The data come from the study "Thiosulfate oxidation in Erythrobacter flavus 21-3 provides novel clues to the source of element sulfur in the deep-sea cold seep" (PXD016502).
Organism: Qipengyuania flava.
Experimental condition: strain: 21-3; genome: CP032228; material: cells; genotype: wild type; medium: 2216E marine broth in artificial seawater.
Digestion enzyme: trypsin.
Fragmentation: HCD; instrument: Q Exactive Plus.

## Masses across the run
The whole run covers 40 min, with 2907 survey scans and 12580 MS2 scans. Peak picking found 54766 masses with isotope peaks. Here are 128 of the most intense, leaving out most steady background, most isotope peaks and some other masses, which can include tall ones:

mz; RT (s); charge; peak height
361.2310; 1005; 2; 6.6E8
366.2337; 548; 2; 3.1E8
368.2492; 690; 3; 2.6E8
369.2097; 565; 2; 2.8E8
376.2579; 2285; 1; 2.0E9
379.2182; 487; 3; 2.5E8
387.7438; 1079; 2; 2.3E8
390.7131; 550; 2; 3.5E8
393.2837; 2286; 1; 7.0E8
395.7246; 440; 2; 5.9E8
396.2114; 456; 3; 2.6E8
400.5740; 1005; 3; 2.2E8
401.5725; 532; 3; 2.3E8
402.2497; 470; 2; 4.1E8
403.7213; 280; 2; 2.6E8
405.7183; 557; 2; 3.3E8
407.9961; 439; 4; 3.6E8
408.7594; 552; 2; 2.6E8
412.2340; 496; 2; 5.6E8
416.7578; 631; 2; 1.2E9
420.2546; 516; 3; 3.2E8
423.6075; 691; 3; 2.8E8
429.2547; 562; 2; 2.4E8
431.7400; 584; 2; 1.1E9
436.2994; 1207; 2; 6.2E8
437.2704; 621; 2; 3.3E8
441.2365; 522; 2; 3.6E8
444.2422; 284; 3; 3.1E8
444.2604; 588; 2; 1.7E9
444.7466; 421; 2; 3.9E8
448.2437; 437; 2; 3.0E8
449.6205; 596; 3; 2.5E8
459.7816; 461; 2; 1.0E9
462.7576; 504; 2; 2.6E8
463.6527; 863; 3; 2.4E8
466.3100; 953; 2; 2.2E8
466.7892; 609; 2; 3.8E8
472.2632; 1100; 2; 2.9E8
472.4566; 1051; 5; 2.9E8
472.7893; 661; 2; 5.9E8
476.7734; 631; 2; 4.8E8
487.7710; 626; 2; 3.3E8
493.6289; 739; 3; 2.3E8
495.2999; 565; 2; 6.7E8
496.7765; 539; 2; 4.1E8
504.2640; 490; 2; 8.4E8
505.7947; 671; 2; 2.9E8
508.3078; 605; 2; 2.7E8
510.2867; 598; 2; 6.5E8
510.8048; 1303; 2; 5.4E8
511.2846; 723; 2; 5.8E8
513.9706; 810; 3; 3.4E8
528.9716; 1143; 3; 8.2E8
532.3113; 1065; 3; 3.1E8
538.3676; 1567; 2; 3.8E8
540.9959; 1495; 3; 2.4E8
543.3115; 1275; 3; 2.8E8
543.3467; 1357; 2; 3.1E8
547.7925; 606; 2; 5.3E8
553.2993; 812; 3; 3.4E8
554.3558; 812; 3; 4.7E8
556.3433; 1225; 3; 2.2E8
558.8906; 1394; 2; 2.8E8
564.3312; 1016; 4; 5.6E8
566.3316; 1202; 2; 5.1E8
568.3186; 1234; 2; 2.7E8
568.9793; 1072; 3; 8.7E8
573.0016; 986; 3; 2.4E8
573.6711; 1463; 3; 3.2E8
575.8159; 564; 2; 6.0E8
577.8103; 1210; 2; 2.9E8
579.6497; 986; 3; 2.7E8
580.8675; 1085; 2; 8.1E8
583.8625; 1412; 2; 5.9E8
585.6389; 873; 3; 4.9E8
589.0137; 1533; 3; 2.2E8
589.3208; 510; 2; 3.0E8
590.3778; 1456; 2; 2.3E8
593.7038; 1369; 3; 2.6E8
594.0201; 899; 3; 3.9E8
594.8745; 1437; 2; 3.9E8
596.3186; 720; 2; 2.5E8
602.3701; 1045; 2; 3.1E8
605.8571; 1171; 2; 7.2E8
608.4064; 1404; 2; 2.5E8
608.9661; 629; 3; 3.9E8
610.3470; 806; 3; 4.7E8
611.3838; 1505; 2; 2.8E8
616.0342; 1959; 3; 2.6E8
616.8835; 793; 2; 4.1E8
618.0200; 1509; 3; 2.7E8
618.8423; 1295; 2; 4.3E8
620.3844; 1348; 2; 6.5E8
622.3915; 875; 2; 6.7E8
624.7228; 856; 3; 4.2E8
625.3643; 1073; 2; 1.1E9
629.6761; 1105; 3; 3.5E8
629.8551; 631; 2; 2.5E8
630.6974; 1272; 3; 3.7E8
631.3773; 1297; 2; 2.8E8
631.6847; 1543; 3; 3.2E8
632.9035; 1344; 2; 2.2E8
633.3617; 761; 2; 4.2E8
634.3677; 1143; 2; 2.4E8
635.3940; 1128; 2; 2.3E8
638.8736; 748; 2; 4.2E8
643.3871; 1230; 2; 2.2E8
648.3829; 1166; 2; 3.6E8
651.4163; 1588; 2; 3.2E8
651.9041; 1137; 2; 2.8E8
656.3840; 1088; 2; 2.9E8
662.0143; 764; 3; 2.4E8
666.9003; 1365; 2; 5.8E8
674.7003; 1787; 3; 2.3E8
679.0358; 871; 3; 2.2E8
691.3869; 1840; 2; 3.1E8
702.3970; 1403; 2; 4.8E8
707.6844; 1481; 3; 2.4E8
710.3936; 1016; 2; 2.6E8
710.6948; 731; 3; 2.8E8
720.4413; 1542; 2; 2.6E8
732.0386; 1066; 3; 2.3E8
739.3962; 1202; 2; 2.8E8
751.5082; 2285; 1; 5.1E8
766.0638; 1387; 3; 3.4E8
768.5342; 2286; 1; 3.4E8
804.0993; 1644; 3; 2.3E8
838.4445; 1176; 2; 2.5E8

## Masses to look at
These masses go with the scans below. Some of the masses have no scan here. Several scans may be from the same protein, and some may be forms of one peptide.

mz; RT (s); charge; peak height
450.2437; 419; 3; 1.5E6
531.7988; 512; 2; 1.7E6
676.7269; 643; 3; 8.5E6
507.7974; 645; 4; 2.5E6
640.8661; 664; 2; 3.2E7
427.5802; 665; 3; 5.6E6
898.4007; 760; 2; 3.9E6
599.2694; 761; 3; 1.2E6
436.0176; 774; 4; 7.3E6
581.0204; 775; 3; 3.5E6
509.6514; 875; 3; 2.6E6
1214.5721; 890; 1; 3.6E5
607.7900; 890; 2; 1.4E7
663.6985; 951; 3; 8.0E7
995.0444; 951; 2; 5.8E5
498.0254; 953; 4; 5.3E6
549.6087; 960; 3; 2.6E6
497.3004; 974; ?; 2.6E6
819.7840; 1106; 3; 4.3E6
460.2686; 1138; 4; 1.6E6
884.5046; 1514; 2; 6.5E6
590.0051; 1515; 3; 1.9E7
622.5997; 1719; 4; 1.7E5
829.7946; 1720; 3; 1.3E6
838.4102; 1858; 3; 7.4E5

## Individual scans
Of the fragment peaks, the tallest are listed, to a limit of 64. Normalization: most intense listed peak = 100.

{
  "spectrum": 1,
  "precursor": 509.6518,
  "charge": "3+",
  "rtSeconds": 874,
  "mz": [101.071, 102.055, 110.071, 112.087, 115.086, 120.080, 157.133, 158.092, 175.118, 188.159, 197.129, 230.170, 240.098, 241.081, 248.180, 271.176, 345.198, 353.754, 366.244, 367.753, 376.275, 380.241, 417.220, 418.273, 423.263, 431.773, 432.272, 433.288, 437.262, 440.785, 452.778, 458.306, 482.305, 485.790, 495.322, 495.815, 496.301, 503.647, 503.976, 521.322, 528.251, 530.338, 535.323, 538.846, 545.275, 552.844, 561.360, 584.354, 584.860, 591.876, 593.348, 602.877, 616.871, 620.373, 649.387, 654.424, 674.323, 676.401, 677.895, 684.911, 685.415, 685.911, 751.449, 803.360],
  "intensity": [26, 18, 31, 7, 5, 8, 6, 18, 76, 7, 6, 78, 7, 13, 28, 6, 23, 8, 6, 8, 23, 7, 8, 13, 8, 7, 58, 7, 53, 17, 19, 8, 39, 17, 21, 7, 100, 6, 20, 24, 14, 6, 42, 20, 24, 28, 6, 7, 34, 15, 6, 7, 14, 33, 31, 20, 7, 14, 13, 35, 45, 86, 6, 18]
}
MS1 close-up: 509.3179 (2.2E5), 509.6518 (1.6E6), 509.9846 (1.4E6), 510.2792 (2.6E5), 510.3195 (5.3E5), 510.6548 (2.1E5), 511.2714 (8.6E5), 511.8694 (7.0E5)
Peaks accounted for: y1 +R at 175.118 | y4 +VAL at 458.306 | y6 +PV at 654.424 | b2^2 +[+229.1629]-D[+57.0215]K[+229.1629] at 380.241 | b3^2 +N at 437.262 | b4^2 +P at 485.790 | b5^2 +V at 535.323 | b6^2 +V at 584.860 | b7^2 +A at 620.373 | y1-NH3 at 158.092 | y2-NH3 at 271.176 | y7-NH3 at 751.449 | precursor-H2O^3 at 503.647 | precursor-NH3^3 at 503.976 | Imm-R-NH3 at 112.087 | cleaved tag at 230.170
Best match: [+229.1629]-D[+57.0215]K[+229.1629]NPVVALR (0.70)
From: DNA-directed RNA polymerase subunit omega (rpoZ, A0A222EXU7, Qipengyuania flava), if the peptide is right

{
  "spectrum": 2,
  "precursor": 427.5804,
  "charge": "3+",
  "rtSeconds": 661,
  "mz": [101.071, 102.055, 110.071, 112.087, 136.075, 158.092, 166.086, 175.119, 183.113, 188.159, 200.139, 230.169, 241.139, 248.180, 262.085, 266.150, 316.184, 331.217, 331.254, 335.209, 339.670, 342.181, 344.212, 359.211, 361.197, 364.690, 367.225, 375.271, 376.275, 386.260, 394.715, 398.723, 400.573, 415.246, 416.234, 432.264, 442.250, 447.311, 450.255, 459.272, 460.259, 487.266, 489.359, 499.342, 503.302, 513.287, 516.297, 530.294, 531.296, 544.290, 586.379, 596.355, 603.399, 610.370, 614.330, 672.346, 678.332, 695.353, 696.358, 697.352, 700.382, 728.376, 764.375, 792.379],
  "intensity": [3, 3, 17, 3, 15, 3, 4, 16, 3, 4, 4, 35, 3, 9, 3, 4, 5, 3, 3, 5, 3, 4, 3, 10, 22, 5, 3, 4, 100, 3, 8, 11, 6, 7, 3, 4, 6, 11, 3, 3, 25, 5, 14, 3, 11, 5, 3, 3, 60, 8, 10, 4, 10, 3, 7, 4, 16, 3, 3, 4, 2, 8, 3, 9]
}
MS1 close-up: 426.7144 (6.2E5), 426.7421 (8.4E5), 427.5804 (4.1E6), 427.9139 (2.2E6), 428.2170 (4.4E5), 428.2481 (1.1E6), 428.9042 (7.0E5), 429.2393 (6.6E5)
Peaks accounted for: y1 +K[+229.1629] at 376.275 | y2 +I at 489.359 | y3 +N at 603.399 | b1 +[+229.1629]-E at 359.211 | b2 +T at 460.259 | b3 +A at 531.296 | b4 +M[+15.9949] at 678.332 | b5 +N at 792.379 | y3-NH3 at 586.379 | b2-H2O at 442.250 | b3-H2O at 513.287 | b4-CH4SO at 614.330 | b5-CH4SO at 728.376 | a1 at 331.217 | a2 at 432.264 | a3 at 503.302 | a5 at 764.375 | int M[+15.9949]N at 262.085 | Imm-E at 102.055 | cleaved tag at 230.169
Best match: [+229.1629]-ETAM[+15.9949]NIK[+229.1629] (0.99)
From: Small ribosomal subunit protein uS13 (rpsM, A0A222EU05, Qipengyuania flava)

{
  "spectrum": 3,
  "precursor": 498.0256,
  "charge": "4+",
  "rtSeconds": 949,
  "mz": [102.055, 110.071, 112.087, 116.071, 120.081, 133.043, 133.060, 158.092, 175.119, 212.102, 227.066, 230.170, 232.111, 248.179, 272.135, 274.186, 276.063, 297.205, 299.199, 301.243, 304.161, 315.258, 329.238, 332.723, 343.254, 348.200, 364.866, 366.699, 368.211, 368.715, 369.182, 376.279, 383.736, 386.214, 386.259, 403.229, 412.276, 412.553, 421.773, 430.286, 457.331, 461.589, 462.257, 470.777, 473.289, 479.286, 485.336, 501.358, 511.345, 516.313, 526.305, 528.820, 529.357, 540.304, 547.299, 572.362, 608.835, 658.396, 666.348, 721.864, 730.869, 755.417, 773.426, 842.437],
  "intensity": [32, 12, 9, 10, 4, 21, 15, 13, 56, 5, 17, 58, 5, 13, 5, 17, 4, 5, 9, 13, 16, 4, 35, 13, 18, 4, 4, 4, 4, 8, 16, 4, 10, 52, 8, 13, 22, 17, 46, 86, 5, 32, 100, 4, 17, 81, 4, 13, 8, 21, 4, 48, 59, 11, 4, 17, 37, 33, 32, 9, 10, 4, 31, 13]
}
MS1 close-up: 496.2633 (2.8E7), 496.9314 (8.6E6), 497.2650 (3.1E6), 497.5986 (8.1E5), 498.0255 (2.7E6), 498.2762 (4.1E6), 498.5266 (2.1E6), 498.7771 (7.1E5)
Peaks accounted for: y1 +R at 175.119 | y3 +PN at 386.214 | y5^2 +K[+229.1629]V at 421.773 | y6^2 +D at 479.286 | y7^2 +V at 528.820 | y8^2 +C[+57.0215] at 608.835 | y9^2 +D at 666.348 | y10^2 +E at 730.869 | b1 +[+229.1629]-V at 329.238 | b2 +T at 430.286 | b3 +V at 529.357 | b4 +E at 658.396 | b5 +D at 773.426 | y1-NH3 at 158.092 | y2-NH3 at 272.135 | y6-NH3^2 at 470.777 | y10-H2O^2 at 721.864 | b2-H2O at 412.276 | b3-H2O at 511.345 | b5-H2O at 755.417 | a1 at 301.243 | a3 at 501.358 | int PN at 212.102 | int DC[+57.0215] at 276.063 | int K[+229.1629]V at 457.331 | int DK[+229.1629] at 473.289 | int VDK[+229.1629] at 572.362 | Imm-E at 102.055 | Imm-R-NH3 at 112.087 | Imm-C(cam) at 133.043 | cleaved tag at 230.170
Best match: [+229.1629]-VTVEDC[+57.0215]VDK[+229.1629]VPNR (0.99)
From: DNA-directed RNA polymerase subunit omega (rpoZ, A0A222EXU7, Qipengyuania flava)

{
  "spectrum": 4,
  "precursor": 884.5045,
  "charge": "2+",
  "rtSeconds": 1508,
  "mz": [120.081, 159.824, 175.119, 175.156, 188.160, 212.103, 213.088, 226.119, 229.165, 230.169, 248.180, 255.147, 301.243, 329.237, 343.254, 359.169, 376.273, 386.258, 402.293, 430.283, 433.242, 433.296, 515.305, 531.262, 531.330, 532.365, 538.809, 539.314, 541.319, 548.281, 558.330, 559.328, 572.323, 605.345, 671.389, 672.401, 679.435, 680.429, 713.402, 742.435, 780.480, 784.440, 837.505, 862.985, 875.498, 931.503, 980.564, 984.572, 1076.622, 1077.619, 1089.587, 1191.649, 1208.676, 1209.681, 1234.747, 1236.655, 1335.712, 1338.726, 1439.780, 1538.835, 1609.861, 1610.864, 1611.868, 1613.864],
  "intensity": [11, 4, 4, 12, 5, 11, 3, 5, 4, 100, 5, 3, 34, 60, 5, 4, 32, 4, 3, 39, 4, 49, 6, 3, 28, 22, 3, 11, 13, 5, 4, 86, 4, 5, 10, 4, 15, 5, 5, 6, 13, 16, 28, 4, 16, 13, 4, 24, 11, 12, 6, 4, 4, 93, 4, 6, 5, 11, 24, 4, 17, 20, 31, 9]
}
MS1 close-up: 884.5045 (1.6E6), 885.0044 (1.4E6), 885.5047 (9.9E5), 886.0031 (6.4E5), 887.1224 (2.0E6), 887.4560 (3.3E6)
Peaks accounted for: y1 +K[+229.1629] at 376.273 | y2 +G at 433.296 | y3 +V at 532.365 | y4 +F at 679.435 | y5 +T at 780.480 | y6 +G at 837.505 | y7 +F at 984.572 | y10 +PGA at 1209.681 | y10^2 at 605.345 | y11 +E at 1338.726 | y12 +T at 1439.780 | b1 +[+229.1629]-V at 329.237 | b2 +T at 430.283 | b3 +E at 559.328 | b5 +PG at 713.402 | b6 +A at 784.440 | b7 +F at 931.503 | b9 +GT at 1089.587 | b10 +F at 1236.655 | b11 +V at 1335.712 | b3-H2O at 541.319 | a1 at 301.243 | a2 at 402.293 | a3 at 531.330 | precursor-H2O^2 at 875.498 | int PGA at 226.119 | Imm-F at 120.081 | cleaved tag at 230.169
Best match: [+229.1629]-VTEPGAFGTFVGK[+229.1629] (0.99)
From: Bifunctional metallophosphatase/5'-nucleotidase (D0Y83_01365, A0A5P6N7V1, Qipengyuania flava)

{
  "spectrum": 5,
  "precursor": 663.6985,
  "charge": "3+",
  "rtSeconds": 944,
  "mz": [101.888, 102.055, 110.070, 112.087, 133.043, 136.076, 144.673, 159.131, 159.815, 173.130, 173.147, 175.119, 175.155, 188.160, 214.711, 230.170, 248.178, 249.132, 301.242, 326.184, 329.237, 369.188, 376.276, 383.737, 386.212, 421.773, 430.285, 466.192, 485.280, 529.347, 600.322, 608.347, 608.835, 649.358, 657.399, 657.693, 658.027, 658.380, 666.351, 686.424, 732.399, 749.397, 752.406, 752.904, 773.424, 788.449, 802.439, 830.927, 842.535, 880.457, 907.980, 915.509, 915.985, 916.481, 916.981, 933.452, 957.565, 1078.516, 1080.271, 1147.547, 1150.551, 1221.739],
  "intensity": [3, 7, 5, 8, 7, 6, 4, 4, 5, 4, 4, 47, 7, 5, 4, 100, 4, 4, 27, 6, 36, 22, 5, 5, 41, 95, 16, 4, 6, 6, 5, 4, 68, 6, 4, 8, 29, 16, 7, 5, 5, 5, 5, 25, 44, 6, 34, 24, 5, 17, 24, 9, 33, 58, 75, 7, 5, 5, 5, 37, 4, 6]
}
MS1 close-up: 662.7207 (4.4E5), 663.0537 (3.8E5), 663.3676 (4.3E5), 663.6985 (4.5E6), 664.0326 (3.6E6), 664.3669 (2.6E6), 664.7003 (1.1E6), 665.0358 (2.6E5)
The same neutral mass as scan 3, at another charge and at about the same time. Recurring here: scan 3's b2, b3, b5, y1, y3, y5^2, y8^2 and y9^2.
Peaks accounted for: y1 +R at 175.119 | y3 +PN at 386.212 | y4 +V at 485.280 | y5 +K[+229.1629] at 842.535 | y5^2 at 421.773 | y6 +D at 957.565 | y8^2 +C[+57.0215]V at 608.835 | y9^2 +D at 666.351 | y12^2 +TVE at 830.927 | b1 +[+229.1629]-V at 329.237 | b2 +T at 430.285 | b3 +V at 529.347 | b5 +ED at 773.424 | b6 +C[+57.0215] at 933.452 | b8 +VD at 1147.547 | b9^2 +K[+229.1629] at 752.904 | b10^2 +V at 802.439 | b12^2 +PN at 907.980 | y3-NH3 at 369.188 | y8-NH3^2 at 600.322 | a1 at 301.242 | precursor-H2O^3 at 657.693 | precursor-NH3^3 at 658.027 | Imm-E at 102.055 | Imm-R-NH3 at 112.087 | Imm-C(cam) at 133.043 | cleaved tag at 230.170
Best match: [+229.1629]-VTVEDC[+57.0215]VDK[+229.1629]VPNR (0.99)
From: DNA-directed RNA polymerase subunit omega (rpoZ, A0A222EXU7, Qipengyuania flava)

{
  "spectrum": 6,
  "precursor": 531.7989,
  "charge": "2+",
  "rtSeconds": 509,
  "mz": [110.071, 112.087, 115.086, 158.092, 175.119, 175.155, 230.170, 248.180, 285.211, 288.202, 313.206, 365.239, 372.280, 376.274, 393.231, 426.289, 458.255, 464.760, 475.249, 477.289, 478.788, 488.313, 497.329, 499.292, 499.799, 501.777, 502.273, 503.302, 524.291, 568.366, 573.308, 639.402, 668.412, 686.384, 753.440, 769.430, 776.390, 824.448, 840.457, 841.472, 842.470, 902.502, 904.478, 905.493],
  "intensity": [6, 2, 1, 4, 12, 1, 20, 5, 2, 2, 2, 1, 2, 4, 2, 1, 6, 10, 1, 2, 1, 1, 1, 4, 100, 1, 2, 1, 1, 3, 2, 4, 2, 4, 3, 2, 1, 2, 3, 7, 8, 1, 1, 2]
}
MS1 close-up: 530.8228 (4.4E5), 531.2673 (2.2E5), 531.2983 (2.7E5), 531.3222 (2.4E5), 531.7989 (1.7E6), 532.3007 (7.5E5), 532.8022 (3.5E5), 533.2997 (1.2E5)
Peaks accounted for: y1 +R at 175.119 | y5 at 502.273 | y6 +A at 573.308 | y7 +L at 686.384 | y1-NH3 at 158.092 | b2-CH4SO at 426.289 | b3-CH4SO at 497.329 | b4-CH4SO at 568.366 | b5-CH4SO at 639.402 | precursor-CH4SO^2 at 499.799 | Imm-R-NH3 at 112.087 | cleaved tag at 230.170
Best match: [+229.1629]-M[+15.9949]LAAANAR (0.80)
From: Efflux transporter outer membrane subunit (D0Y83_00705, A0A222ES67, Qipengyuania flava), if the peptide is right

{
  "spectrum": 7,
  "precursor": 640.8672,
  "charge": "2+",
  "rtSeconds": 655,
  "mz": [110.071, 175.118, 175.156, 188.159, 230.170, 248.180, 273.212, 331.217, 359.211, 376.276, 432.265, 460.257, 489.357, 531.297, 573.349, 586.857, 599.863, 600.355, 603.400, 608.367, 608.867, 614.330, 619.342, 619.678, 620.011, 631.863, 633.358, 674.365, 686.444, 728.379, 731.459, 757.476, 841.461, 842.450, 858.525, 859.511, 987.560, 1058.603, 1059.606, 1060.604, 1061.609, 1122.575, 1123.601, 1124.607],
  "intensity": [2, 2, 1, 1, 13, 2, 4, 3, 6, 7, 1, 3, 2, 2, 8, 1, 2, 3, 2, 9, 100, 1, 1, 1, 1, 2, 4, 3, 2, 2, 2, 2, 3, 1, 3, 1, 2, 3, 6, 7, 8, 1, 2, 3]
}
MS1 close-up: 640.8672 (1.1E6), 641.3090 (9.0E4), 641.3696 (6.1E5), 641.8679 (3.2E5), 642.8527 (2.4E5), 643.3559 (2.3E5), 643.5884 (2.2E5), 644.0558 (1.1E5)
Same neutral mass as scan 2, in a different charge state and at about the same time. The peaks in common include that scan's b1, b2, b3, y1, y2 and y3.
Peaks accounted for: y1 +K[+229.1629] at 376.276 | y2 +I at 489.357 | y3 +N at 603.400 | b1 +[+229.1629]-E at 359.211 | b2 +T at 460.257 | b3 +A at 531.297 | y5-CH4SO at 757.476 | y6-CH4SO at 858.525 | b4-CH4SO at 614.330 | b5-CH4SO at 728.379 | b6-CH4SO at 841.461 | a1 at 331.217 | a2 at 432.265 | precursor-CH4SO^2 at 608.867 | precursor-H2O^2 at 631.863 | cleaved tag at 230.170
Best match: [+229.1629]-ETAM[+15.9949]NIK[+229.1629] (0.90)
From: Small ribosomal subunit protein uS13 (rpsM, A0A222EU05, Qipengyuania flava)

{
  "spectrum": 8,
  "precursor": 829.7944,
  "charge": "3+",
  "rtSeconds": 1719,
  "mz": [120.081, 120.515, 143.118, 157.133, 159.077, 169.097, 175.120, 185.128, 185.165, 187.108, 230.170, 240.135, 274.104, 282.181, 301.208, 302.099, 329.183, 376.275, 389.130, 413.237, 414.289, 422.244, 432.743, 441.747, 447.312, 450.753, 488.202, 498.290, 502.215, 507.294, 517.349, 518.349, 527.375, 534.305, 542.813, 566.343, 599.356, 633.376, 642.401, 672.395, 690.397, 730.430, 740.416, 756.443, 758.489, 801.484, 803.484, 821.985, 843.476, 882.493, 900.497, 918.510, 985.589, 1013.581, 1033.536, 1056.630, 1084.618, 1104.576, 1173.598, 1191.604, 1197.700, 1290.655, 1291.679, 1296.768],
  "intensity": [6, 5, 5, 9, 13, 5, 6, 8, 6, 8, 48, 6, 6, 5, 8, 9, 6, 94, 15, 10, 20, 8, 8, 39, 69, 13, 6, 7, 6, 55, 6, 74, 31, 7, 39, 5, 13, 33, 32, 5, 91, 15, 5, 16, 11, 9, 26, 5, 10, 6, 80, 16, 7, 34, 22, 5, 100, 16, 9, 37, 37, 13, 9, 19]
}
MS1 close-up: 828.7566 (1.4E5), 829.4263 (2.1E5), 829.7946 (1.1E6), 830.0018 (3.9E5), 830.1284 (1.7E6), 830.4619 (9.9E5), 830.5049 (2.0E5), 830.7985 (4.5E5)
Peaks accounted for: y1 +K[+229.1629] at 376.275 | y2 +A at 447.312 | y3 +A at 518.349 | y4 +D at 633.376 | y5 +G at 690.397 | y6 +L at 803.484 | y7 +D at 918.510 | y8 +D at 1033.536 | y9 +A at 1104.576 | y10 +S at 1191.604 | b1 +[+229.1629]-A at 301.208 | b2 +I at 414.289 | b3 +L at 527.375 | b4 +D at 642.401 | b5 +N at 756.443 | b6 +S at 843.476 | b7 +G at 900.497 | b8 +L at 1013.581 | b9 +A at 1084.618 | b10 +I at 1197.700 | b11 +V at 1296.768 | y7-H2O^2 at 450.753 | y10-H2O at 1173.598 | b7-H2O at 882.493 | a8 at 985.589 | a9 at 1056.630 | int LA-CO at 157.133 | int SA at 159.077 | int VS-H2O at 169.097 | int LA at 185.128 | int VS at 187.108 | int SAD at 274.104 | int ADD at 302.099 | int SGLA at 329.183 | int SADD at 389.130 | cleaved tag at 230.170
Best match: [+229.1629]-AILDNSGLAIVSADDLGDAAK[+229.1629] (0.99)
From: Succinate--CoA ligase [ADP-forming] subunit beta (sucC, A0A5P6NEW7, Qipengyuania flava)

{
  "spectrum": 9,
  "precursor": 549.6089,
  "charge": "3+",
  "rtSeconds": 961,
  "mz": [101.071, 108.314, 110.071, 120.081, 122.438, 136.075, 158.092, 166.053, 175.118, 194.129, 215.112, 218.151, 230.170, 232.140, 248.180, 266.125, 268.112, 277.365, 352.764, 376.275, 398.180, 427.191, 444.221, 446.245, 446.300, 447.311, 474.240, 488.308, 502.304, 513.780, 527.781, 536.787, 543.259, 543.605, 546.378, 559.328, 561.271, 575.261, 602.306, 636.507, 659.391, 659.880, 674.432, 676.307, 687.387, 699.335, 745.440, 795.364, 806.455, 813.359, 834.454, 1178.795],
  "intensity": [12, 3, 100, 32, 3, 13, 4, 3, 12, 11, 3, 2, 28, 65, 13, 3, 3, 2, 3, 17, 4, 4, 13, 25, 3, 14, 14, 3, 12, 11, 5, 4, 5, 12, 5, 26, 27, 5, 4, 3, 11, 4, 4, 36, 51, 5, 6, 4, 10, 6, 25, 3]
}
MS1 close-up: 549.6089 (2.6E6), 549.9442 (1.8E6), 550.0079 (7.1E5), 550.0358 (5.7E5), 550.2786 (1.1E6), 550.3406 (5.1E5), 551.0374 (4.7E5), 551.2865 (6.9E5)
Peaks accounted for: y1 +R at 175.118 | y2 +G at 232.140 | y4 +PD at 444.221 | y5 +M at 575.261 | y6 +T at 676.307 | y7 +H at 813.359 | b2 +[+229.1629]-SE at 446.245 | b3 +I at 559.328 | b4 +Q at 687.387 | b5 +F at 834.454 | b7^2 +HT at 536.787 | b8^2 +M at 602.306 | y1-NH3 at 158.092 | y2-NH3 at 215.112 | y4-NH3 at 427.191 | y7-H2O at 795.364 | y7-H2O^2 at 398.180 | b7-H2O^2 at 527.781 | b10-H2O^2 at 699.335 | a4 at 659.391 | a5 at 806.455 | precursor-H2O^3 at 543.605 | Imm-Q at 101.071 | Imm-H at 110.071 | Imm-F at 120.081 | cleaved tag at 230.170
Best match: [+229.1629]-SEIQFHTMPDGR (0.99)
From: Palmitoyl-protein thioesterase ABHD10, mitochondrial (D0Y83_03850, A0A5P6N936, Qipengyuania flava)

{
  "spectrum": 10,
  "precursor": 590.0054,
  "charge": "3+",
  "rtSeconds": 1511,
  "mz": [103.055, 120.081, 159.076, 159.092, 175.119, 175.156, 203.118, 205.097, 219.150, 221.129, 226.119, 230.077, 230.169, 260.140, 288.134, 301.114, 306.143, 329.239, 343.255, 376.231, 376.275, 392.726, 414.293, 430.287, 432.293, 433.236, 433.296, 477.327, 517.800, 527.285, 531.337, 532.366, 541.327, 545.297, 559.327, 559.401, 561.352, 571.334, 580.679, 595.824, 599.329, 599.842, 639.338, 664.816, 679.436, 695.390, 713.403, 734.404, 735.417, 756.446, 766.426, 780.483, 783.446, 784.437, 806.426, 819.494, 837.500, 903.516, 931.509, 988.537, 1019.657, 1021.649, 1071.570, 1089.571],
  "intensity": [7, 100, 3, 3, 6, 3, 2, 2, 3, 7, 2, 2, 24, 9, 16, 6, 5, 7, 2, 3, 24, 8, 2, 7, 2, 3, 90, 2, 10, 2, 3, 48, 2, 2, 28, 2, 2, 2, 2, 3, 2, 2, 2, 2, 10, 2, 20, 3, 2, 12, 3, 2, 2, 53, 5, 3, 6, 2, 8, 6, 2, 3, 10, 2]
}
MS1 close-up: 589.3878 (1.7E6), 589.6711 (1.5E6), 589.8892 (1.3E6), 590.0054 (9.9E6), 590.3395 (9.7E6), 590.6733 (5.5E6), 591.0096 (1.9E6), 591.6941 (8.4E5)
Same neutral mass as scan 4, in a different charge state and at about the same time. Recurring here: that scan's b7, b9, y1, y2, y3, y4, y5 and y6.
Peaks accounted for: y1 +K[+229.1629] at 376.275 | y2 +G at 433.296 | y3 +V at 532.366 | y4 +F at 679.436 | y5 +T at 780.483 | y6 +G at 837.500 | b1 +[+229.1629]-V at 329.239 | b2 +T at 430.287 | b3 +E at 559.327 | b5 +PG at 713.403 | b6 +A at 784.437 | b7 +F at 931.509 | b8 +G at 988.537 | b9 +T at 1089.571 | y6-H2O at 819.494 | b3-H2O at 541.327 | b5-H2O at 695.390 | b6-H2O at 766.426 | b9-H2O at 1071.570 | a3 at 531.337 | a6 at 756.446 | a7 at 903.516 | int GT at 159.076 | int FG at 205.097 | int PGA at 226.119 | int FGT-H2O at 288.134 | int FGT at 306.143 | Imm-F at 120.081 | cleaved tag at 230.169
Best match: [+229.1629]-VTEPGAFGTFVGK[+229.1629] (0.99)
From: Bifunctional metallophosphatase/5'-nucleotidase (D0Y83_01365, A0A5P6N7V1, Qipengyuania flava)

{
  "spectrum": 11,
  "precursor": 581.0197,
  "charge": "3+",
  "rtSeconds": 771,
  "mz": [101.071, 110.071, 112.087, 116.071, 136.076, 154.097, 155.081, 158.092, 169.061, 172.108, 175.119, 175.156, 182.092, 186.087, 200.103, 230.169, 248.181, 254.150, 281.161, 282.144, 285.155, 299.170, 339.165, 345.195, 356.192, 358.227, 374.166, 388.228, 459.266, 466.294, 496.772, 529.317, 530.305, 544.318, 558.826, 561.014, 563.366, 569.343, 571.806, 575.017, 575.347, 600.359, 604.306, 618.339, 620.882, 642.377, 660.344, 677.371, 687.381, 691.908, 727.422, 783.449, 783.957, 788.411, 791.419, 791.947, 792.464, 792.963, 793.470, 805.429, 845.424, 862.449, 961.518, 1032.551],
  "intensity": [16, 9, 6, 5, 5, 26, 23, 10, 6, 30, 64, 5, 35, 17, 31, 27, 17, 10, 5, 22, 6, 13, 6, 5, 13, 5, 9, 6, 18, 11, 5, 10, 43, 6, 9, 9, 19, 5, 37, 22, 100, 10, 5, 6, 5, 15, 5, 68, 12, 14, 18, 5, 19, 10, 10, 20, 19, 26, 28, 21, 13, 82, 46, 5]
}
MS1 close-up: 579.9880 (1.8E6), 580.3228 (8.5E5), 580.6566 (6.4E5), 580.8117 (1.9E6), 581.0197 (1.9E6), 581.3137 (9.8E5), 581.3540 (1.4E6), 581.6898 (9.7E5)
Peaks accounted for: y1 +R at 175.119 | y8^2 at 563.366 | y9^2 +D at 620.882 | b1 +[+229.1629]-D at 345.195 | b5^2 at 544.318 | b7^2 +PV at 642.377 | b8^2 +V at 691.908 | b9^2 +A at 727.422 | b10^2 +L at 783.957 | y1-NH3 at 158.092 | precursor-H2O^3 at 575.017 | precursor-NH3^3 at 575.347 | Imm-R-NH3 at 112.087 | cleaved tag at 230.169
Best match: [+229.1629]-DRDK[+229.1629]NPVVALR (0.99)
From: DNA-directed RNA polymerase subunit omega (rpoZ, A0A222EXU7, Qipengyuania flava)

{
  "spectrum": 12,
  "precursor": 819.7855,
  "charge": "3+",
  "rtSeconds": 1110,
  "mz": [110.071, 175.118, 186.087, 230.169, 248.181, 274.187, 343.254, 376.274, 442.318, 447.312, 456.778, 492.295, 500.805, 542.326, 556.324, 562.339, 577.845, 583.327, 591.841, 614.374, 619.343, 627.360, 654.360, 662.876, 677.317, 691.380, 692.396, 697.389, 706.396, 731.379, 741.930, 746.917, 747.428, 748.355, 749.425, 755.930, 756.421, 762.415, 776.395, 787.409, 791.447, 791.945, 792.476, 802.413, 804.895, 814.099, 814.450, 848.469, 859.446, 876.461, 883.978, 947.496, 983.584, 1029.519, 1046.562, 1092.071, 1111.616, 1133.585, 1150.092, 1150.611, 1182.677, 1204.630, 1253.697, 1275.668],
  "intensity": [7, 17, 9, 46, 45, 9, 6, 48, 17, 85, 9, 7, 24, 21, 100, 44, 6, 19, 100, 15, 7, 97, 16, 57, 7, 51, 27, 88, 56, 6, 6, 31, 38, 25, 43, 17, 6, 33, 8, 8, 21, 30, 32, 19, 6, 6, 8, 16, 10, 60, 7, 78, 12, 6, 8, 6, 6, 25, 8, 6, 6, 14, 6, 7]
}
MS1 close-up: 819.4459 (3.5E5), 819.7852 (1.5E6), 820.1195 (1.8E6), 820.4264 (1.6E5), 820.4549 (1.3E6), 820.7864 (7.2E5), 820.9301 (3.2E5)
Peaks accounted for: y1 +K[+229.1629] at 376.274 | y2 +A at 447.312 | y3 +D at 562.339 | y4 +E at 691.380 | y5 +A at 762.415 | y6 +N at 876.461 | y7 +A at 947.496 | y8 +V at 1046.562 | y9 +S at 1133.585 | y10 +A at 1204.630 | y11 +A at 1275.668 | b3 +[+229.1629]-RVE at 614.374 | b6^2 +AIN at 456.778 | b7 +A at 983.584 | b7^2 at 492.295 | b8^2 +Q at 556.324 | b9 +A at 1182.677 | b9^2 at 591.841 | b10 +A at 1253.697 | b10^2 at 627.360 | b11^2 +A at 662.876 | b12^2 +S at 706.396 | b13^2 +V at 755.930 | b14^2 +A at 791.447 | b15^2 +N at 848.469 | b16^2 +A at 883.978 | y6-NH3 at 859.446 | b9-NH3^2 at 583.327 | b11-NH3^2 at 654.360 | b12-H2O^2 at 697.389 | b13-H2O^2 at 746.917 | precursor-NH3^3 at 814.099 | int NA at 186.087 | cleaved tag at 230.169 | b14^2 13C at 791.945
Best match: [+229.1629]-RVEAINAQAAASVANAEDAK[+229.1629] (0.99)
From: Efflux transporter outer membrane subunit (D0Y83_00705, A0A222ES67, Qipengyuania flava)

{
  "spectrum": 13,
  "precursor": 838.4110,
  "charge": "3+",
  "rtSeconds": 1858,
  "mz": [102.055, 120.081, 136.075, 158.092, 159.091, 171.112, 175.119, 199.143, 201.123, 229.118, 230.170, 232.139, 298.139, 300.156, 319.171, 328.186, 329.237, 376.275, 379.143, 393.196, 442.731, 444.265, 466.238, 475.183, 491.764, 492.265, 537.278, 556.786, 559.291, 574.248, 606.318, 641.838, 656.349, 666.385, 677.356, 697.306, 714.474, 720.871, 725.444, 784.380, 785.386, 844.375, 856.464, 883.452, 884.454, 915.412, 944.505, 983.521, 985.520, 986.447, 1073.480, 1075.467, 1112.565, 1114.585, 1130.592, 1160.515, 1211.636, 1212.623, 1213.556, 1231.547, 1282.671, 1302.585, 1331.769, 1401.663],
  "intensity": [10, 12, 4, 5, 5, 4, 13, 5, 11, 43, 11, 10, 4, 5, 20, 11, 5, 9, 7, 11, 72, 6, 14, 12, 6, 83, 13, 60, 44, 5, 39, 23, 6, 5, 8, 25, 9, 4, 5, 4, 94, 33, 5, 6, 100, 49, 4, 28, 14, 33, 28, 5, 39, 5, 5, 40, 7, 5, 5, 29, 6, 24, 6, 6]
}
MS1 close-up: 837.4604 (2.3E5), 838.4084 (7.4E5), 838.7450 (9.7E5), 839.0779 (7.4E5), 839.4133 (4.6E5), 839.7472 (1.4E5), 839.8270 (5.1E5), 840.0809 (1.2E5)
Peaks accounted for: y1 +R at 175.119 | y2 +G at 232.139 | y3 +S at 319.171 | y4 +F at 466.238 | y5 +A at 537.278 | y6 +C[+57.0215] at 697.306 | y7 +F at 844.375 | y8 +A at 915.412 | y9 +A at 986.447 | y10 +S at 1073.480 | y11 +S at 1160.515 | y12 +A at 1231.547 | y13 +A at 1302.585 | y14 +V at 1401.663 | b1 +[+229.1629]-V at 329.237 | b2 +D at 444.265 | b3 +D at 559.291 | b4 +P at 656.349 | b5 +E at 785.386 | b6 +V at 884.454 | b7 +V at 983.521 | b8 +E at 1112.565 | b9 +V at 1211.636 | b10 +A at 1282.671 | y1-NH3 at 158.092 | a6 at 856.464 | int VA at 171.112 | int VV at 199.143 | int EV-CO at 201.123 | int EV at 229.118 | int EVA at 300.156 | int EVV at 328.186 | int AFC[+57.0215] at 379.143 | Imm-E at 102.055 | Imm-F at 120.081 | cleaved tag at 230.170
Best match: [+229.1629]-VDDPEVVEVAASSAAFC[+57.0215]AFSGR (0.99)
From: Uncharacterized protein (D0Y83_07595, A0A5P6NAU8, Qipengyuania flava)

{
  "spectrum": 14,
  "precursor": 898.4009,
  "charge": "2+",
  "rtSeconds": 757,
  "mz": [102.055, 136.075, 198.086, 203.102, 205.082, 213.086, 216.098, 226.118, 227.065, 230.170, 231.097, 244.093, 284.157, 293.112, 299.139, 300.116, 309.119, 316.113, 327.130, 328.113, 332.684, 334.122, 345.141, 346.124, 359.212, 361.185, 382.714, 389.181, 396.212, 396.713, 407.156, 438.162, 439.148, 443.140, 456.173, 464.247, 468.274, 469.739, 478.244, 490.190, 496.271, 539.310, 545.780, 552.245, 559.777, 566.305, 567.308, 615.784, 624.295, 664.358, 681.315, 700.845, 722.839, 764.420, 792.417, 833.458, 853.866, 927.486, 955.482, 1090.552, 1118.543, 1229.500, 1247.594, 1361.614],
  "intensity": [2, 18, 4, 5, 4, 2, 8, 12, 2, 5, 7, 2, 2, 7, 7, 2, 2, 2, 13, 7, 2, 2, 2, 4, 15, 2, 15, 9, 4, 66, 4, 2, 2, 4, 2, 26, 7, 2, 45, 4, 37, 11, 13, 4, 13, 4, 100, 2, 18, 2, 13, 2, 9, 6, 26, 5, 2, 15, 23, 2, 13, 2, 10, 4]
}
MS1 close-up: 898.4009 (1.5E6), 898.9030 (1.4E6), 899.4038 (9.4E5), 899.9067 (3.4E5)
Peaks accounted for: y2 +DA at 205.082 | y3 +E at 334.122 | y10 at 1229.500 | b1 +[+229.1629]-E at 359.212 | b2 +H at 496.271 | b3 +A at 567.308 | b4 +P at 664.358 | b5 +Q at 792.417 | b6 +Y at 955.482 | b6^2 at 478.244 | b7 +Y at 1118.543 | b7^2 at 559.777 | b8 +E at 1247.594 | b8^2 at 624.295 | b9 +N at 1361.614 | b9^2 at 681.315 | b12^2 +TED at 853.866 | y3-H2O at 316.113 | b6-NH3^2 at 469.739 | b8-NH3^2 at 615.784 | b10-H2O^2 at 722.839 | a2 at 468.274 | a3 at 539.310 | a5 at 764.420 | a6 at 927.486 | a7 at 1090.552 | int NT-H2O at 198.086 | int TE-CO at 203.102 | int TE-H2O at 213.086 | int NT at 216.098 | int PQ at 226.118 | int TE at 231.097 | int EN at 244.093 | int YE at 293.112 | int YY-CO at 299.139 | int YY at 327.130 | int TED-H2O at 328.113 | int ENT at 345.141 | int TED at 346.124 | int PQY at 389.181 | int YEN at 407.156 | int YYE-H2O at 438.162 | int YYE at 456.173 | int PQYY at 552.245 | Imm-E at 102.055 | Imm-Y at 136.075 | cleaved tag at 230.170
Best match: [+229.1629]-EHAPQYYENTEDA (0.99)
From: CarD family transcriptional regulator (D0Y83_02875, A0A222ERG6, Qipengyuania flava)

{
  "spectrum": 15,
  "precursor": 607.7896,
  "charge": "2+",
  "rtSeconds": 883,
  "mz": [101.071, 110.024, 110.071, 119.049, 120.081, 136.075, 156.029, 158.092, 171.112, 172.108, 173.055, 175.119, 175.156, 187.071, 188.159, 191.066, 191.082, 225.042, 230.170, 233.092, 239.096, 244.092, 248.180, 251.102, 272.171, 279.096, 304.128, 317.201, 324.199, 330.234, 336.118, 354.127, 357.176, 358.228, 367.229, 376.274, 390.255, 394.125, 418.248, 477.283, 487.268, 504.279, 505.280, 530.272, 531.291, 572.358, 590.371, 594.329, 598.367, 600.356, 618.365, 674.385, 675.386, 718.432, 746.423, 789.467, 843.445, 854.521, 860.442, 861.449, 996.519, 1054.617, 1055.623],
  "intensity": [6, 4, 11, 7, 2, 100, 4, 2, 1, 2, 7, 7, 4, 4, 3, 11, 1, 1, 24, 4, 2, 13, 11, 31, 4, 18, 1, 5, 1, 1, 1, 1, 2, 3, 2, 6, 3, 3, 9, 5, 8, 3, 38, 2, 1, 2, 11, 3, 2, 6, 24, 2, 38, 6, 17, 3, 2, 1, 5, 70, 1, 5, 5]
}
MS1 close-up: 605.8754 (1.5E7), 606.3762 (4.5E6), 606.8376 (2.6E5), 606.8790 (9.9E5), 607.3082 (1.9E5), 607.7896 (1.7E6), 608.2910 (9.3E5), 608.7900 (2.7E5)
Peaks accounted for: y2 +DG at 191.066 | y3 +Y at 354.127 | b1 +[+229.1629]-S at 317.201 | b2 +T at 418.248 | b3 +S at 505.280 | b4 +I at 618.365 | b5 +G at 675.386 | b6 +A at 746.423 | b7 +D at 861.449 | y2-H2O at 173.055 | y3-H2O at 336.118 | b3-H2O at 487.268 | b4-H2O at 600.356 | b7-H2O at 843.445 | a2 at 390.255 | a3 at 477.283 | a4 at 590.371 | a6 at 718.432 | int IG at 171.112 | int AD at 187.071 | int GAD at 244.092 | int DY-CO at 251.102 | int DY at 279.096 | int IGAD at 357.176 | int DYD at 394.125 | Imm-Y at 136.075 | cleaved tag at 230.170
Best match: [+229.1629]-STSIGADYDG (0.99)
From: DNA-directed RNA polymerase subunit omega (rpoZ, A0A222EXU7, Qipengyuania flava)

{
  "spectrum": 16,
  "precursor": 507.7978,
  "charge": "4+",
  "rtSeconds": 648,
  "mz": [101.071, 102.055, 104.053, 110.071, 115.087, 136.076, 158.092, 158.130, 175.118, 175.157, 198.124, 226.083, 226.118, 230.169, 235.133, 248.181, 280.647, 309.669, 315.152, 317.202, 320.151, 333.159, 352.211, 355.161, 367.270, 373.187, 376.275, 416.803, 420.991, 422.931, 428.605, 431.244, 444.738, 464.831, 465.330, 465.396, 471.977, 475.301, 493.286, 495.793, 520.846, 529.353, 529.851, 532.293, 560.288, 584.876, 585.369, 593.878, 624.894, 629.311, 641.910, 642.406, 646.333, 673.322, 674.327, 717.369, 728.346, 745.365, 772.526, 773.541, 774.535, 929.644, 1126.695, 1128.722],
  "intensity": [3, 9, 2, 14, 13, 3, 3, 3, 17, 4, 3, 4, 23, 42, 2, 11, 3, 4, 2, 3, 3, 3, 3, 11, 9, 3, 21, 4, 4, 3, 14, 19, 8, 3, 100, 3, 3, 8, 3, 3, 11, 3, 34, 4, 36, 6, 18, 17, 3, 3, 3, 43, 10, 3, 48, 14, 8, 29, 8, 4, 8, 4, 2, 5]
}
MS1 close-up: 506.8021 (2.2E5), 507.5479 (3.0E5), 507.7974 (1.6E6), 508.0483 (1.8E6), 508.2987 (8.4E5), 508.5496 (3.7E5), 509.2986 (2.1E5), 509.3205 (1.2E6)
Peaks accounted for: y1 +K[+229.1629] at 376.275 | y2^2 +K[+229.1629] at 367.270 | y3^2 +V at 416.803 | y4 +P at 929.644 | y4^2 at 465.330 | y5^2 +E at 529.851 | y6^2 +Q at 593.878 | y7^2 +P at 642.406 | y7^3 at 428.605 | b1 +[+229.1629]-S at 317.202 | b2 +N at 431.244 | b3 +E at 560.288 | b4 +N at 674.327 | b5 +A at 745.365 | y5-H2O^2 at 520.846 | y6-H2O^2 at 584.876 | y6-NH3^2 at 585.369 | b5-NH3 at 728.346 | a3 at 532.293 | a4 at 646.333 | a5 at 717.369 | int PQ-CO at 198.124 | int PQ at 226.118 | int PQE at 355.161 | Imm-Q at 101.071 | Imm-E at 102.055 | cleaved tag at 230.169
Best match: [+229.1629]-SNENAPQEPVK[+229.1629]K[+229.1629] (0.99)
From: Flagellar protein FliL (EKJ_25340, A0A3T1CL23, Qipengyuania flava)

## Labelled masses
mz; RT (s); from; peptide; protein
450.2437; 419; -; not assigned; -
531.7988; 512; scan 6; [+229.1629]-M[+15.9949]LAAANAR (uncertain); Efflux transporter outer membrane subunit (A0A222ES67), if the peptide is right
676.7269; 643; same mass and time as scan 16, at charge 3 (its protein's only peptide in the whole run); [+229.1629]-SNENAPQEPVK[+229.1629]K[+229.1629]; Flagellar protein FliL (A0A3T1CL23) (rests on one peptide)
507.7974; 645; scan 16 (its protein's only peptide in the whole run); [+229.1629]-SNENAPQEPVK[+229.1629]K[+229.1629]; Flagellar protein FliL (A0A3T1CL23) (rests on one peptide)
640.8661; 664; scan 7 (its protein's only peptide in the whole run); [+229.1629]-ETAM[+15.9949]NIK[+229.1629]; rpsM (rests on one peptide)
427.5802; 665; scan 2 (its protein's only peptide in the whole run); [+229.1629]-ETAM[+15.9949]NIK[+229.1629]; rpsM (rests on one peptide)
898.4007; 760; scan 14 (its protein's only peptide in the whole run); [+229.1629]-EHAPQYYENTEDA; CarD family transcriptional regulator (A0A222ERG6) (rests on one peptide)
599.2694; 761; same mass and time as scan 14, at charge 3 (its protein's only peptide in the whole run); [+229.1629]-EHAPQYYENTEDA; CarD family transcriptional regulator (A0A222ERG6) (rests on one peptide)
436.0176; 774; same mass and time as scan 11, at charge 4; [+229.1629]-DRDK[+229.1629]NPVVALR; rpoZ
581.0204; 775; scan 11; [+229.1629]-DRDK[+229.1629]NPVVALR; rpoZ
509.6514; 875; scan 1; [+229.1629]-D[+57.0215]K[+229.1629]NPVVALR (uncertain); rpoZ, if the peptide is right
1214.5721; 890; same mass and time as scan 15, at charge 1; [+229.1629]-STSIGADYDG; rpoZ
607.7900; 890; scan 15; [+229.1629]-STSIGADYDG; rpoZ
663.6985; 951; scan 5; [+229.1629]-VTVEDC[+57.0215]VDK[+229.1629]VPNR; rpoZ
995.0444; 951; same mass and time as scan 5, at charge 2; [+229.1629]-VTVEDC[+57.0215]VDK[+229.1629]VPNR; rpoZ
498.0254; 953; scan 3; [+229.1629]-VTVEDC[+57.0215]VDK[+229.1629]VPNR; rpoZ
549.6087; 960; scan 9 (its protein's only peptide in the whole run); [+229.1629]-SEIQFHTMPDGR; Palmitoyl-protein thioesterase ABHD10, mitochondrial (A0A5P6N936) (rests on one peptide)
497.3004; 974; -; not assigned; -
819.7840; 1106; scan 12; [+229.1629]-RVEAINAQAAASVANAEDAK[+229.1629]; Efflux transporter outer membrane subunit (A0A222ES67)
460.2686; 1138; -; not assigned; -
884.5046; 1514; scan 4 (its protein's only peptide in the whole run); [+229.1629]-VTEPGAFGTFVGK[+229.1629]; Bifunctional metallophosphatase/5'-nucleotidase (A0A5P6N7V1) (rests on one peptide)
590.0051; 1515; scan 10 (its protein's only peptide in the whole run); [+229.1629]-VTEPGAFGTFVGK[+229.1629]; Bifunctional metallophosphatase/5'-nucleotidase (A0A5P6N7V1) (rests on one peptide)
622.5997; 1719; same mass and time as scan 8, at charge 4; [+229.1629]-AILDNSGLAIVSADDLGDAAK[+229.1629]; sucC
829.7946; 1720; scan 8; [+229.1629]-AILDNSGLAIVSADDLGDAAK[+229.1629]; sucC
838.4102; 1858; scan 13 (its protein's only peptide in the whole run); [+229.1629]-VDDPEVVEVAASSAAFC[+57.0215]AFSGR; Uncharacterized protein (A0A5P6NAU8) (rests on one peptide)

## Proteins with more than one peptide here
- Scans 3, 5, 11 and 15: 3 peptides of DNA-directed RNA polymerase subunit omega (rpoZ, A0A222EXU7, Qipengyuania flava). These scans cover residues 4-16, 41-51 and 105-114 of its 114 residues. Scan 1 may belong here too.